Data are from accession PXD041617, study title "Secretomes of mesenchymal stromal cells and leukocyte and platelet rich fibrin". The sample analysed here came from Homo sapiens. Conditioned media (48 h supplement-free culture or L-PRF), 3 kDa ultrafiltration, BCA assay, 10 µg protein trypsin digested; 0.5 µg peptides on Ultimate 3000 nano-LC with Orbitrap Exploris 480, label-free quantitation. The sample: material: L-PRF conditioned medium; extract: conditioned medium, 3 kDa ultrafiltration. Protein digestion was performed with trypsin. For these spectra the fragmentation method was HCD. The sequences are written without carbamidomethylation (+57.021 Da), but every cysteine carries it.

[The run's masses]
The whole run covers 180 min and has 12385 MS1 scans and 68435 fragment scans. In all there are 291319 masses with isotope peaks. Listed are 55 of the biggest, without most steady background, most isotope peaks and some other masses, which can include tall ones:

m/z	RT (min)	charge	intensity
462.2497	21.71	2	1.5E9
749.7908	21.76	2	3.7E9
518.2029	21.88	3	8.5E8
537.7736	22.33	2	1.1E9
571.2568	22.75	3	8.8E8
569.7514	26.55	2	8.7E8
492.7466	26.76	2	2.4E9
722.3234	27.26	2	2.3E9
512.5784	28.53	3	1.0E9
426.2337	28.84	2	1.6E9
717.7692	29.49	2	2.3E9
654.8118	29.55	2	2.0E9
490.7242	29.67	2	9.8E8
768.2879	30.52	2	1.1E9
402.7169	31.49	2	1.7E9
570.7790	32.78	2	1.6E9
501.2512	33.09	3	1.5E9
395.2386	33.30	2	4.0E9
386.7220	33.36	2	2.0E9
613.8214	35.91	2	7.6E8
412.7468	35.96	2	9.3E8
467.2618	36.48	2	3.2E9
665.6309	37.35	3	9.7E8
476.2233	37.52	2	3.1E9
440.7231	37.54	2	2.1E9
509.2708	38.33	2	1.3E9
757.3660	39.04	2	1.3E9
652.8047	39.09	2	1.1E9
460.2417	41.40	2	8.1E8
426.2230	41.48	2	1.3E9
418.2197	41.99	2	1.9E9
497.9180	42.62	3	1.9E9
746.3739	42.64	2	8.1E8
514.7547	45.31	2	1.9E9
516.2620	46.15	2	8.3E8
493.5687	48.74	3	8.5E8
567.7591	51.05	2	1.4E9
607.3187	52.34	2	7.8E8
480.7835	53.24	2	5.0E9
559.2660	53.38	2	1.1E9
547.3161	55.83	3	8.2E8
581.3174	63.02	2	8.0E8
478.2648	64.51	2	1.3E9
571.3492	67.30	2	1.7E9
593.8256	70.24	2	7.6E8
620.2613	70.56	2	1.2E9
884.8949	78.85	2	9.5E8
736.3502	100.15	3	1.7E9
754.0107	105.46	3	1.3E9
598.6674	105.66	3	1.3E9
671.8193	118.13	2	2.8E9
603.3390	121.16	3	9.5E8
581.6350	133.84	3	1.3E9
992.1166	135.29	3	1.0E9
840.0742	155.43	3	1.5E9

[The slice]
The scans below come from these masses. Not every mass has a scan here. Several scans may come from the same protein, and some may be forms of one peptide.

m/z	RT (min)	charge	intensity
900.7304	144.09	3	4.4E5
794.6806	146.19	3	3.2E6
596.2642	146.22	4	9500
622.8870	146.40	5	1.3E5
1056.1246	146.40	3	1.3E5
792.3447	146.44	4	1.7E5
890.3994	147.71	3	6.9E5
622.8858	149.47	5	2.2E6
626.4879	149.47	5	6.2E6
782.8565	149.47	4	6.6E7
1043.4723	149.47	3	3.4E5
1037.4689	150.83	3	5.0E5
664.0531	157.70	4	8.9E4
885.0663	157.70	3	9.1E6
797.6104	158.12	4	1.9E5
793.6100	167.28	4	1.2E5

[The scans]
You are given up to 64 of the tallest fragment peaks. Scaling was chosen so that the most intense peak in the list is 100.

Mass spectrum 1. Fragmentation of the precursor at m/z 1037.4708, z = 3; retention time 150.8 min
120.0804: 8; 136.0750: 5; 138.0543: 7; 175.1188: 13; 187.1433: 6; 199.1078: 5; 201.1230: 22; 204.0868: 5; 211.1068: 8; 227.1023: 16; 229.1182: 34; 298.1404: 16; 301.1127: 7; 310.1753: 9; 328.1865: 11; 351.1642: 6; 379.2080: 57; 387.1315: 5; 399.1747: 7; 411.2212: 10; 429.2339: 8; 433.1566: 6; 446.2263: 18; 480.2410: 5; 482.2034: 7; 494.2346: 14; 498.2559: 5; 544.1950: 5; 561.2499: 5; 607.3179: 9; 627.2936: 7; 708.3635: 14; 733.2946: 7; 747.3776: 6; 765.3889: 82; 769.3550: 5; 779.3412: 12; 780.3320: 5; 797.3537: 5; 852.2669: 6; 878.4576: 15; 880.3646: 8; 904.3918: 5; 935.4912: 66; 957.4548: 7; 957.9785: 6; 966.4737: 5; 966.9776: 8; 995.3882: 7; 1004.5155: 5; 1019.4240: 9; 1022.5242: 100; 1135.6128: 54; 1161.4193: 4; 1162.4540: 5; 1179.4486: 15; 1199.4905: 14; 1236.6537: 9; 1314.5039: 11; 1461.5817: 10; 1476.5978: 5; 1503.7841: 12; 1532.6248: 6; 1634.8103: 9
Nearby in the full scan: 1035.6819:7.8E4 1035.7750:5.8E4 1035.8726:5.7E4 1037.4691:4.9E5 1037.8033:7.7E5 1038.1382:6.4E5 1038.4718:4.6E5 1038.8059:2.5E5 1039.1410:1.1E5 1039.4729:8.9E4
Annotated peaks: immonium F = 120.08 | y1 = 175.12 | int. PE-CO = 199.11 | a2 = 201.12 | b2-H2O = 211.11 | int. PE = 227.10 | b2 = 229.12 | int. PEA = 298.14 | b3-H2O = 310.18 | b3 = 328.19 | y3 = 379.21 | int. CPE = 387.13 | b4-H2O = 411.22 | b4 = 429.23 | int. TSED = 433.16 | y4 = 494.23 | b5-H2O = 498.26 | y5 = 607.32 | b6-H2O = 627.29 | y6 = 708.36 | y7-H2O = 747.38 | y7 = 765.39 | y8 = 878.46 | b9 = 904.39 | y9 = 935.49 | y19-NH3++ = 957.98 | y19++ = 966.47 | y19++ isotope = 966.98 | y10-H2O = 1004.52 | b10 = 1019.42 | y10 = 1022.52 | y11 = 1135.61 | b11-H2O = 1161.42 | b11 = 1179.45 | y12 = 1236.65 | b14 = 1476.60 | y15 = 1503.78 | y16 = 1634.81
What it could be: {"EVVTSEDGSDCPEAMD[Dehydrated]LGTLSGIGTLDGFR": "75%", "EVVTSEDGSDCPEAMDLGT[Dehydrated]LSGIGTLDGFR": "10%"}
Source protein: Fibrinogen alpha chain (FGA, P02671)

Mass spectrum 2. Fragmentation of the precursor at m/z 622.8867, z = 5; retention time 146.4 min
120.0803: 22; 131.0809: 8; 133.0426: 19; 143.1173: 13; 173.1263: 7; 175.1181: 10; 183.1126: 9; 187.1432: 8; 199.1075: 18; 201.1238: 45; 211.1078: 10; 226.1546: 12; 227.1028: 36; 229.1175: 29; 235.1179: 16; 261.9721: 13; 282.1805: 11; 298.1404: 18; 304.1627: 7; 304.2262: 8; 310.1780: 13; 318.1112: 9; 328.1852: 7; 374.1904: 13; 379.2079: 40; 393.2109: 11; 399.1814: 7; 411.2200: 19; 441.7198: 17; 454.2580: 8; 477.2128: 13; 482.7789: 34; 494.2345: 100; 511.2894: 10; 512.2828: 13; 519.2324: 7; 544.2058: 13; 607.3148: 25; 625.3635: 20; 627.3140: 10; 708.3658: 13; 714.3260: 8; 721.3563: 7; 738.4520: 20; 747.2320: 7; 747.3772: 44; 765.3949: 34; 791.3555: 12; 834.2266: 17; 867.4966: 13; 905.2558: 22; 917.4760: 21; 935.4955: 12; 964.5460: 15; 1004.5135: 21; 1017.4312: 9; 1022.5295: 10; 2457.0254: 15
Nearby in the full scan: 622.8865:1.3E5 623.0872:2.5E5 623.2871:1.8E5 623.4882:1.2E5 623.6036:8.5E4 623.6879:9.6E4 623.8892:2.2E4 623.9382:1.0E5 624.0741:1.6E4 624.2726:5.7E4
Annotated peaks: -
What it could be: unassigned

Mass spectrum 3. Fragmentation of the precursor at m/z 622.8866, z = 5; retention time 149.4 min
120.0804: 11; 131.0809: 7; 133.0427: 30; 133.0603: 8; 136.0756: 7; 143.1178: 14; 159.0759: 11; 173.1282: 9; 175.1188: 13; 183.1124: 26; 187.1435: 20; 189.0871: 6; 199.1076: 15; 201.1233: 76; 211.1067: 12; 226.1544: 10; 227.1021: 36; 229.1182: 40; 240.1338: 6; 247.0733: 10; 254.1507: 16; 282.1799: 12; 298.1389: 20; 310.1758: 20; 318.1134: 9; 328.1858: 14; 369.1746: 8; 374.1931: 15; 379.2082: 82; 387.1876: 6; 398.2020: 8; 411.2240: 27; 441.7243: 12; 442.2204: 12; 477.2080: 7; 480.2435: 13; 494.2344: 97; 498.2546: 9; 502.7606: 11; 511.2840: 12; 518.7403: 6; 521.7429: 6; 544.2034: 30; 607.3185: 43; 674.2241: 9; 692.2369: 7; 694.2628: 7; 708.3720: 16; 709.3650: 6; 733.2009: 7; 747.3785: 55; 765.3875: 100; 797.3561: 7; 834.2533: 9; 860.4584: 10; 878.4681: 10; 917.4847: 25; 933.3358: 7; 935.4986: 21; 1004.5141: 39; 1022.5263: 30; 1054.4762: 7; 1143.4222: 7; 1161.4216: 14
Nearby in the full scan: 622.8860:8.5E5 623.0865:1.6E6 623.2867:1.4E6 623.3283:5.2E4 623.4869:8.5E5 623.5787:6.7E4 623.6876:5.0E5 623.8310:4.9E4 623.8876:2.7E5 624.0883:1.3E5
Annotated peaks: -
What it could be: not identified

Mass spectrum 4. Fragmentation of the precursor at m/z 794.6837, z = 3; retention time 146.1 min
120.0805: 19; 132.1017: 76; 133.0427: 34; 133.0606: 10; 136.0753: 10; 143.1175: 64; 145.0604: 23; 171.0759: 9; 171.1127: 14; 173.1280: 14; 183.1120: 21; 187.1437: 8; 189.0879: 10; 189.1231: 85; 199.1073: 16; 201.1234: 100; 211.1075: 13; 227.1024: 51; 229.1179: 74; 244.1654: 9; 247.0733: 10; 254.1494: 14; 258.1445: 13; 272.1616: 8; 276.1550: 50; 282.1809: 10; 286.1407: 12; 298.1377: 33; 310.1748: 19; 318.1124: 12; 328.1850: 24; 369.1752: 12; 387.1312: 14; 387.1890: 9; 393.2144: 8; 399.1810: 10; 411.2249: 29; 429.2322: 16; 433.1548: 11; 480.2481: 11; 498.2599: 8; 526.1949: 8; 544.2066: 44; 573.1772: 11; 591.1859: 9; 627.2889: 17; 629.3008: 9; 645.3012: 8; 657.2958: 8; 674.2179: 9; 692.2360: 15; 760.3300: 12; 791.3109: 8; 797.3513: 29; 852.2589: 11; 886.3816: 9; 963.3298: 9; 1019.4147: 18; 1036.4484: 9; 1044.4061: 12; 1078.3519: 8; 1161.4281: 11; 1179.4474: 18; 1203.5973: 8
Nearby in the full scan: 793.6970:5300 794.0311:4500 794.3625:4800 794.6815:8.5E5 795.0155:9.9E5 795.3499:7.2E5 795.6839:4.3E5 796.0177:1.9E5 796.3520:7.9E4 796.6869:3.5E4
Annotated peaks: y1 = 132.10 | immonium C(cam) = 133.04 | int. GS = 145.06 | int. TS-H2O = 171.08 | y2-H2O = 171.11 | int. TS = 189.09 | y2 = 189.12 | int. PE-CO = 199.11 | a2 = 201.12 | b2-H2O = 211.11 | int. PE = 227.10 | b2 = 229.12 | int. MD = 247.07 | int. LGT-H2O = 254.15 | y3-H2O = 258.14 | int. LGT = 272.16 | y3 = 276.16 | int. DLG = 286.14 | int. PEA = 298.14 | b3-H2O = 310.17 | int. AMD = 318.11 | b3 = 328.19 | int. CPE = 387.13 | int. DLGT = 387.19 | b4-H2O = 411.22 | b4 = 429.23 | int. TSED = 433.15 | b5-H2O = 498.26 | int. PEAMD = 544.21 | b6-H2O = 627.29 | b6 = 645.30 | b7 = 760.33 | b9-H2O = 886.38 | b10 = 1019.41 | b11-H2O = 1161.43 | b11 = 1179.45 | y12 = 1203.60
What it could be: {"EVVTSEDGSDCPEAMDLGTLSGI": "90%"}
Source protein: Fibrinogen alpha chain (FGA, P02671)

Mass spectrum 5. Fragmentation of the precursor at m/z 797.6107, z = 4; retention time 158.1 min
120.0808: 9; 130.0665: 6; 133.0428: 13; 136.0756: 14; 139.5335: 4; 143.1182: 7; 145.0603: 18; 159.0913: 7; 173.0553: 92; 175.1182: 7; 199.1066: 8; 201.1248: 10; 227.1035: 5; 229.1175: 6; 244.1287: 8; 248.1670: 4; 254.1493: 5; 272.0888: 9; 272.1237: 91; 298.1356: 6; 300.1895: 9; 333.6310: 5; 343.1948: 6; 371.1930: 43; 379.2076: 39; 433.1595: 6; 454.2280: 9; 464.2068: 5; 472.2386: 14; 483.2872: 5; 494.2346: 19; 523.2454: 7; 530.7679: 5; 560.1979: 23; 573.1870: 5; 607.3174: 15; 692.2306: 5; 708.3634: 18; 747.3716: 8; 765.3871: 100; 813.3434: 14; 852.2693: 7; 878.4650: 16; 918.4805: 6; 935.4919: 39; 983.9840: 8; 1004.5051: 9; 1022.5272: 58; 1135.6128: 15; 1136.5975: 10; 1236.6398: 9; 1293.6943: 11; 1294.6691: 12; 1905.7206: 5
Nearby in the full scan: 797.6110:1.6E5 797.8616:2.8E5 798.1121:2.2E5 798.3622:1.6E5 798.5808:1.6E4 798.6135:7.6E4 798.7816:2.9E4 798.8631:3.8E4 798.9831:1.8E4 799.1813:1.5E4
Annotated peaks: immonium F = 120.08 | immonium C(cam) = 133.04 | a1 = 145.06 | b1 = 173.06 | y1 = 175.12 | int. PE-CO = 199.11 | int. VT = 201.12 | int. PE = 227.10 | int. DL = 229.12 | a2 = 244.13 | b2 = 272.12 | int. VVT = 300.19 | a3 = 343.19 | b3 = 371.19 | y3 = 379.21 | b4-H2O = 454.23 | b4 = 472.24 | y4 = 494.23 | int. PEAM[Oxidation]D = 560.20 | y5 = 607.32 | y6 = 708.36 | y7-H2O = 747.37 | y7 = 765.39 | y8 = 878.47 | y9 = 935.49 | y10-H2O = 1004.51 | y10 = 1022.53 | y11 = 1135.61
What it could be: {"[Carbamyl]-EVVTSEDGSDCPEAM[Oxidation]DLGTLSGIGTLDGFR": "85%", "[Carbamyl]-EVVTSEDGSDCP[Oxidation]EAMDLGTLSGIGTLDGFR": "5%"}
Source protein: Fibrinogen alpha chain (FGA, P02671)

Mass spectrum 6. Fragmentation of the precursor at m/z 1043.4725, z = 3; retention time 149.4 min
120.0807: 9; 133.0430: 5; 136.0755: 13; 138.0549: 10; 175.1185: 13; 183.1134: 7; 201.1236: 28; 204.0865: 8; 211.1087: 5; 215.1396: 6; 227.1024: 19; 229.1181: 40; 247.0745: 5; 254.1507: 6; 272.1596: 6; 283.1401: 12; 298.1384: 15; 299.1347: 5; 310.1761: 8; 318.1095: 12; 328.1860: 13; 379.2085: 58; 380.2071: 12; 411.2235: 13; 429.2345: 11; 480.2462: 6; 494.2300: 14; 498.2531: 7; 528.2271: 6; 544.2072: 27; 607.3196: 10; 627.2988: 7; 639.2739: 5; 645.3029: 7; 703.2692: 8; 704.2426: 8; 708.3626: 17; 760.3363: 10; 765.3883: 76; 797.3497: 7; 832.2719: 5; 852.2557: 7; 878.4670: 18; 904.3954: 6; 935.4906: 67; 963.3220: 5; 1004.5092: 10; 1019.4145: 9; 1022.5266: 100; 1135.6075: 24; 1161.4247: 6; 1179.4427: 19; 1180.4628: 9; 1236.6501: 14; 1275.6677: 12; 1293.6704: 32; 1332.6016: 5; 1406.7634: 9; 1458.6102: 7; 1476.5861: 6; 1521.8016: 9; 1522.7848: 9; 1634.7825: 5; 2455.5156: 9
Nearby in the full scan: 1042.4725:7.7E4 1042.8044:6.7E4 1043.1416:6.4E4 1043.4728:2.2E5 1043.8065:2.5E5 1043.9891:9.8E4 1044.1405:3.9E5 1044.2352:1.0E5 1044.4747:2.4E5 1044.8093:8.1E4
Against scan 4, the neutral mass is about 746.37 Da heavier. The peaks in common include that scan's b2, b3, b4, b6, b7, b10 and b11. Moved by the same mass: that scan's y1 to 878.47 (y8 here), y2 to 935.49 (y9 here), y3 to 1022.53 (y10 here).
Annotated peaks: immonium F = 120.08 | immonium C(cam) = 133.04 | y1 = 175.12 | a2 = 201.12 | b2-H2O = 211.11 | int. TL = 215.14 | int. PE = 227.10 | b2 = 229.12 | int. MD = 247.07 | int. LGT-H2O = 254.15 | int. LGT = 272.16 | int. PEA = 298.14 | b3-H2O = 310.18 | int. AMD = 318.11 | b3 = 328.19 | y3 = 379.21 | b4-H2O = 411.22 | b4 = 429.23 | y4 = 494.23 | b5-H2O = 498.25 | int. PEAMD = 544.21 | y5 = 607.32 | b6-H2O = 627.30 | b6 = 645.30 | y6 = 708.36 | b7 = 760.34 | y7 = 765.39 | y8 = 878.47 | b9 = 904.40 | y9 = 935.49 | y10-H2O = 1004.51 | b10 = 1019.41 | y10 = 1022.53 | y11 = 1135.61 | b11-H2O = 1161.42 | b11 = 1179.44 | y12 = 1236.65 | y13-H2O = 1275.67 | y13 = 1293.67 | y14 = 1406.76 | b14 = 1476.59 | y15 = 1521.80
What it could be: {"EVVTSEDGSDCPEAMDLGTLSGIGTLDGFR": "99%"}
Source protein: Fibrinogen alpha chain (FGA, P02671)

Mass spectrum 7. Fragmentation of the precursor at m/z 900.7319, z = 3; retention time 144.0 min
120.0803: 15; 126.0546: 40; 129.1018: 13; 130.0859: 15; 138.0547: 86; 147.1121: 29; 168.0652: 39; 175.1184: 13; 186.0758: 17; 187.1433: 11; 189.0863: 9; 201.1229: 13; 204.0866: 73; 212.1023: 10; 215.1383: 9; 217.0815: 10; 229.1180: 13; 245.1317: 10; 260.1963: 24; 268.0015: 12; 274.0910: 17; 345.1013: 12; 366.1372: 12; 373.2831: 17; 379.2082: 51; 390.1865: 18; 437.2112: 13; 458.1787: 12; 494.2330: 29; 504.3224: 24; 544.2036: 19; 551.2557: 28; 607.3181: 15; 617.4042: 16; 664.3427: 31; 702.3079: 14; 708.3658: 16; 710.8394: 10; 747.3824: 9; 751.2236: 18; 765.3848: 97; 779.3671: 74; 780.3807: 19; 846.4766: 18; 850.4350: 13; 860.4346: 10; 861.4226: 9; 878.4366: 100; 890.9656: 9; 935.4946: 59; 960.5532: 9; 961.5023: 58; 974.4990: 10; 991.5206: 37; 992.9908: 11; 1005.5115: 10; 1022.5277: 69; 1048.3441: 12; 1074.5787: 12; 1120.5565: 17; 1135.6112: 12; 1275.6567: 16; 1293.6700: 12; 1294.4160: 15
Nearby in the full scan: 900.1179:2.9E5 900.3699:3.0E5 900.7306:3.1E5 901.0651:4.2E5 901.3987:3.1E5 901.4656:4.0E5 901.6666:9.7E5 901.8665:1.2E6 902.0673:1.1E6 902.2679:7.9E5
Against scan 6, the neutral mass is about 428.22 Da lighter. Shared peaks include scan 6's y4, y5, y6, y7, y9, y10, y11 and y13. Shifted by that mass: that scan's b6 to 217.08 (b2 here), b11 to 751.22 (b7 here), b14 to 1048.34 (b10 here).
Annotated peaks: immonium F = 120.08 | y1 = 175.12 | a2 = 189.09 | b2 = 217.08 | y3 = 379.21 | y4 = 494.23 | int. PEAMD = 544.20 | y5 = 607.32 | y6 = 708.37 | y7-H2O = 747.38 | b7 = 751.22 | y7 = 765.38 | y9 = 935.49 | y10-NH3 = 1005.51 | y10 = 1022.53 | b10 = 1048.34 | y11 = 1135.61 | y13-H2O = 1275.66 | y13 = 1293.67 | b12 = 1294.42
What it could be: {"SEDGSDCPEAMDLGTLSGIGTLDGFR": "99%"}
Source protein: Fibrinogen alpha chain (FGA, P02671)

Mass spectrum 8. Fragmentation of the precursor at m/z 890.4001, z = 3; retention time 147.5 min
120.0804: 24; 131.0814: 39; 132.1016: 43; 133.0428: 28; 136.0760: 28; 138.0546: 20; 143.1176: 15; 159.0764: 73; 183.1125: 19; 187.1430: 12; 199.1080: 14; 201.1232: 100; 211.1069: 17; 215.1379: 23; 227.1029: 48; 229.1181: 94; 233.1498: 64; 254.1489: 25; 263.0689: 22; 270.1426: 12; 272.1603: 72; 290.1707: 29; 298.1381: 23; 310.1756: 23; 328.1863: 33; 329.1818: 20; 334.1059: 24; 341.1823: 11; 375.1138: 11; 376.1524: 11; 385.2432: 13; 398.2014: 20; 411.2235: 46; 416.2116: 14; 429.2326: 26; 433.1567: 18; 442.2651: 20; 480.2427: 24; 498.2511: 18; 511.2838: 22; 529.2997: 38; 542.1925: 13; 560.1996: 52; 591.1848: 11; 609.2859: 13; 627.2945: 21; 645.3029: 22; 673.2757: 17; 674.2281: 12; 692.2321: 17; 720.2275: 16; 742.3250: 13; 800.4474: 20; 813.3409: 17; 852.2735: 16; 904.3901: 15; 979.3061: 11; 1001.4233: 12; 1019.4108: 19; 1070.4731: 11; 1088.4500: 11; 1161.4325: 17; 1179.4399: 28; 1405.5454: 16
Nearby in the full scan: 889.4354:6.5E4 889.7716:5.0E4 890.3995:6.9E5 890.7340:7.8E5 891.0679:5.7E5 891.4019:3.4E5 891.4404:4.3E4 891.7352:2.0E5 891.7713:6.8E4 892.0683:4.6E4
Relative to scan 4, this peptide measures about 287.15 Da heavier. Recurring here: scan 4's b2, b3, b4, b6, b10, b11 and y1.
Annotated peaks: int. GT-CO = 131.08 | y1 = 132.10 | immonium C(cam) = 133.04 | int. GT = 159.08 | int. PE-CO = 199.11 | a2 = 201.12 | b2-H2O = 211.11 | y2-H2O = 215.14 | int. PE = 227.10 | b2 = 229.12 | y2 = 233.15 | int. M[Oxidation]D = 263.07 | y3-H2O = 272.16 | y3 = 290.17 | int. PEA = 298.14 | b3-H2O = 310.18 | b3 = 328.19 | int. GIGT = 329.18 | int. AM[Oxidation]D = 334.11 | int. DGSD = 375.11 | int. M[Oxidation]DL = 376.15 | y4-H2O = 385.24 | b4-H2O = 411.22 | b4 = 429.23 | int. TSED = 433.16 | y5-H2O = 442.27 | b5-H2O = 498.25 | y6-H2O = 529.30 | int. PEAM[Oxidation]D = 560.20 | b6-H2O = 627.29 | b6 = 645.30 | b7-H2O = 742.33 | y9-H2O = 800.45 | b9 = 904.39 | b10 = 1019.41 | b11-H2O = 1161.43 | b11 = 1179.44 | b13 = 1405.55
What it could be: {"EVVTSEDGSDCPEAM[Oxidation]DLGTLSGIGTL": "90%"}
Source protein: Fibrinogen alpha chain (FGA, P02671)

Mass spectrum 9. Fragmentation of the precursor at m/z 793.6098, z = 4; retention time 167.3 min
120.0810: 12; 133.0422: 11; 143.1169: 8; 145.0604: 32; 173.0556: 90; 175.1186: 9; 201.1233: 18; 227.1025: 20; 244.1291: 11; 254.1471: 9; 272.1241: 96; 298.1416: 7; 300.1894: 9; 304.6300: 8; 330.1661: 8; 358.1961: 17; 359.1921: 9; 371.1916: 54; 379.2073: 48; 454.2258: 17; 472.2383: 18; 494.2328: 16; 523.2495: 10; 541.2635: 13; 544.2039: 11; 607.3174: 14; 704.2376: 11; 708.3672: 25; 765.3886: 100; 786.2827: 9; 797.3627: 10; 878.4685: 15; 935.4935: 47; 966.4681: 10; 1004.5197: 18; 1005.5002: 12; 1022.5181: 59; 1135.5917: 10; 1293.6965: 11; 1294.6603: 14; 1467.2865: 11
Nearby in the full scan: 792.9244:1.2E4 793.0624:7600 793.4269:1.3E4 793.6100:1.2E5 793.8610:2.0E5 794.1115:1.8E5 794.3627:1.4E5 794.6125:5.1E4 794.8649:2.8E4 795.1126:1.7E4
Relative to scan 5, the neutral mass is about 16.00 Da lighter. The peaks in common include that scan's y3, y4, y5, y6, y7, y8, y9 and y10.
Annotated peaks: immonium F = 120.08 | immonium C(cam) = 133.04 | a1 = 145.06 | b1 = 173.06 | y1 = 175.12 | int. VT = 201.12 | int. PE = 227.10 | a2 = 244.13 | b2 = 272.12 | int. PEA = 298.14 | int. VVT = 300.19 | int. TLD = 330.17 | int. GTLS = 359.19 | b3 = 371.19 | y3 = 379.21 | b4-H2O = 454.23 | b4 = 472.24 | y4 = 494.23 | b5-H2O = 541.26 | int. PEAMD = 544.20 | y5 = 607.32 | y6 = 708.37 | y7 = 765.39 | y8 = 878.47 | y9 = 935.49 | y19-H2O++ = 966.47 | y10-H2O = 1004.52 | y10-NH3 = 1005.50 | y10 = 1022.52
What it could be: {"[Carbamyl]-EVVTSEDGSDCPEAMDLGTLSGIGTLDGFR": "90%"}
Source protein: Fibrinogen alpha chain (FGA, P02671)

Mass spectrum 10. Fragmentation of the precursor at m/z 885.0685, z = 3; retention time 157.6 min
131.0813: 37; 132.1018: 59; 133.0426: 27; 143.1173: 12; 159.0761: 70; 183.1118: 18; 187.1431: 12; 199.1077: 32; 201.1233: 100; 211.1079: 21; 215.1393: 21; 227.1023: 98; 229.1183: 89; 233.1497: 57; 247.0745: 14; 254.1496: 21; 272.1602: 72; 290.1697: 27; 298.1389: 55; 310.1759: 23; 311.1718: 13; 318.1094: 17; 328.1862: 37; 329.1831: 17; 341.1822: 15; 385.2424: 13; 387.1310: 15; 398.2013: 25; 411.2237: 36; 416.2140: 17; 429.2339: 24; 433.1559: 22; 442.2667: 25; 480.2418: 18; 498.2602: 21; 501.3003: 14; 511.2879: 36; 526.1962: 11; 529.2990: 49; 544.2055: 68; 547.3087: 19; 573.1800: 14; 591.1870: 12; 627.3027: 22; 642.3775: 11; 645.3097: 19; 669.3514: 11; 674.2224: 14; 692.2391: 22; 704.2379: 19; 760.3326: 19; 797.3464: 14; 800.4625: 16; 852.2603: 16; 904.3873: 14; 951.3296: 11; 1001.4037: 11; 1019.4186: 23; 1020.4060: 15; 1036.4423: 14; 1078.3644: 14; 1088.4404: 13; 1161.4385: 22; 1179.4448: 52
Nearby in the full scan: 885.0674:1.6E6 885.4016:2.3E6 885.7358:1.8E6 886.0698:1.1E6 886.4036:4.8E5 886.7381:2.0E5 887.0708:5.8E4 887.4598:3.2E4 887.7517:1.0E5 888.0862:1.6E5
Against scan 8, this peptide measures about 15.99 Da lighter. Recurring here: scan 8's b4, b6, b9, b10, b11, y1, y2 and y3.
Annotated peaks: int. GT-CO = 131.08 | y1 = 132.10 | immonium C(cam) = 133.04 | int. GT = 159.08 | int. PE-CO = 199.11 | a2 = 201.12 | b2-H2O = 211.11 | y2-H2O = 215.14 | int. PE = 227.10 | b2 = 229.12 | y2 = 233.15 | int. MD = 247.07 | y3-H2O = 272.16 | y3 = 290.17 | int. PEA = 298.14 | b3-H2O = 310.18 | int. AMD = 318.11 | b3 = 328.19 | int. GIGT = 329.18 | y4-H2O = 385.24 | int. CPE = 387.13 | b4-H2O = 411.22 | b4 = 429.23 | int. TSED = 433.16 | y5-H2O = 442.27 | b5-H2O = 498.26 | y6-H2O = 529.30 | int. PEAMD = 544.21 | y6 = 547.31 | b6-H2O = 627.30 | y7-H2O = 642.38 | b6 = 645.31 | b7 = 760.33 | b9 = 904.39 | b10-H2O = 1001.40 | b10 = 1019.42 | b11-H2O = 1161.44 | b11 = 1179.44
What it could be: {"EVVTSEDGSDCPEAMDLGTLSGIGTL": "90%"}
Source protein: Fibrinogen alpha chain (FGA, P02671)

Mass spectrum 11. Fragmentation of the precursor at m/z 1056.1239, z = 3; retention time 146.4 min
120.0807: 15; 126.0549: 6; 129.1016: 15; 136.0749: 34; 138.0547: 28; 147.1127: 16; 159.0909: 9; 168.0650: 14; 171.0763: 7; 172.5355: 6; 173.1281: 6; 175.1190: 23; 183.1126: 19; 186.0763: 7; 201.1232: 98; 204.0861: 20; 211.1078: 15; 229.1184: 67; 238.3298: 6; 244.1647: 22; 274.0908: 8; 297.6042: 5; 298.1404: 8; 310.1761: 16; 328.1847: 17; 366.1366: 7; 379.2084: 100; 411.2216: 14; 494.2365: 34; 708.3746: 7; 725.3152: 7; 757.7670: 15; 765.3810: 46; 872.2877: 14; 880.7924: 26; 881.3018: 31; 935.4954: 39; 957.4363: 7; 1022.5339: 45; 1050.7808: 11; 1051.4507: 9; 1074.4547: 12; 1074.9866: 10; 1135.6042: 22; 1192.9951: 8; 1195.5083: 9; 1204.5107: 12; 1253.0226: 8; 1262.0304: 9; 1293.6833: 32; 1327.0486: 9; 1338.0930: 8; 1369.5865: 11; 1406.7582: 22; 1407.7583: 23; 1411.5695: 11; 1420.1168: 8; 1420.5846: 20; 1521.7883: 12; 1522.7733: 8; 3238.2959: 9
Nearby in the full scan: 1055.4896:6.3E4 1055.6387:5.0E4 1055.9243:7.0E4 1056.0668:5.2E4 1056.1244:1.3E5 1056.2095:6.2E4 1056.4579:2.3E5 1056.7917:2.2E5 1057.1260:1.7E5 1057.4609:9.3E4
Against scan 6, the neutral mass is about 37.95 Da heavier. The peaks in common include scan 6's y6, y7, y9, y10, y11, y13, y14 and y15.
Annotated peaks: immonium F = 120.08 | y1 = 175.12 | a2 = 201.12 | b2-H2O = 211.11 | b2 = 229.12 | b3-H2O = 310.18 | b3 = 328.18 | y3 = 379.21 | b4-H2O = 411.22 | y4 = 494.24 | y6 = 708.37 | y7 = 765.38 | y9 = 935.50 | y10 = 1022.53 | y20++ = 1074.45 | y11 = 1135.60 | y23-NH3++ = 1195.51 | y24-NH3++ = 1253.02 | y13 = 1293.68 | y26++ = 1369.59 | y14 = 1406.76 | y14 isotope = 1407.76 | y27-NH3++ = 1411.57 | y27++ = 1420.12 | y15 = 1521.79
What it could be: {"EVVTSEDGSDCPEAMDLGTLSGIGTLDGFR plus a calcium ion in place of two protons (+37.947 Da), site not determined": "90%"}
Source protein: Fibrinogen alpha chain (FGA, P02671)

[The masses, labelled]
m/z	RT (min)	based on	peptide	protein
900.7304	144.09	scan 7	SEDGSDCPEAMDLGTLSGIGTLDGFR	FGA
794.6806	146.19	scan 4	EVVTSEDGSDCPEAMDLGTLSGI	FGA
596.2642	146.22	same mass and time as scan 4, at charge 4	EVVTSEDGSDCPEAMDLGTLSGI	FGA
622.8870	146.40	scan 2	no label	-
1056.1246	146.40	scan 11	EVVTSEDGSDCPEAMDLGTLSGIGTLDGFR, carrying a calcium ion in place of two protons (+37.947 Da) at an undetermined site	FGA
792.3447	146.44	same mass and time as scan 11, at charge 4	EVVTSEDGSDCPEAMDLGTLSGIGTLDGFR, carrying a calcium ion in place of two protons (+37.947 Da) at an undetermined site	FGA
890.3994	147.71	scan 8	EVVTSEDGSDCPEAM[Oxidation]DLGTLSGIGTL	FGA
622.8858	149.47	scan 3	no label	-
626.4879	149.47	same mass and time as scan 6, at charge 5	EVVTSEDGSDCPEAMDLGTLSGIGTLDGFR	FGA
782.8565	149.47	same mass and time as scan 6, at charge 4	EVVTSEDGSDCPEAMDLGTLSGIGTLDGFR	FGA
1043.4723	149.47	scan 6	EVVTSEDGSDCPEAMDLGTLSGIGTLDGFR	FGA
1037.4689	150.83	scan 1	EVVTSEDGSDCPEAMD[Dehydrated]LGTLSGIGTLDGFR (site uncertain)	FGA
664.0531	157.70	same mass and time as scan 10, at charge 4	EVVTSEDGSDCPEAMDLGTLSGIGTL	FGA
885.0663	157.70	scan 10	EVVTSEDGSDCPEAMDLGTLSGIGTL	FGA
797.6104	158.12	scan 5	[Carbamyl]-EVVTSEDGSDCPEAM[Oxidation]DLGTLSGIGTLDGFR (site uncertain)	FGA
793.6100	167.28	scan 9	[Carbamyl]-EVVTSEDGSDCPEAMDLGTLSGIGTLDGFR	FGA

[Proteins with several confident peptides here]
- Scans 1, 4, 5, 6, 7, 8, 9, 10 and 11: 4 peptides of Fibrinogen alpha chain (FGA, P02671). These scans cover residues 481-510 of its 866 residues.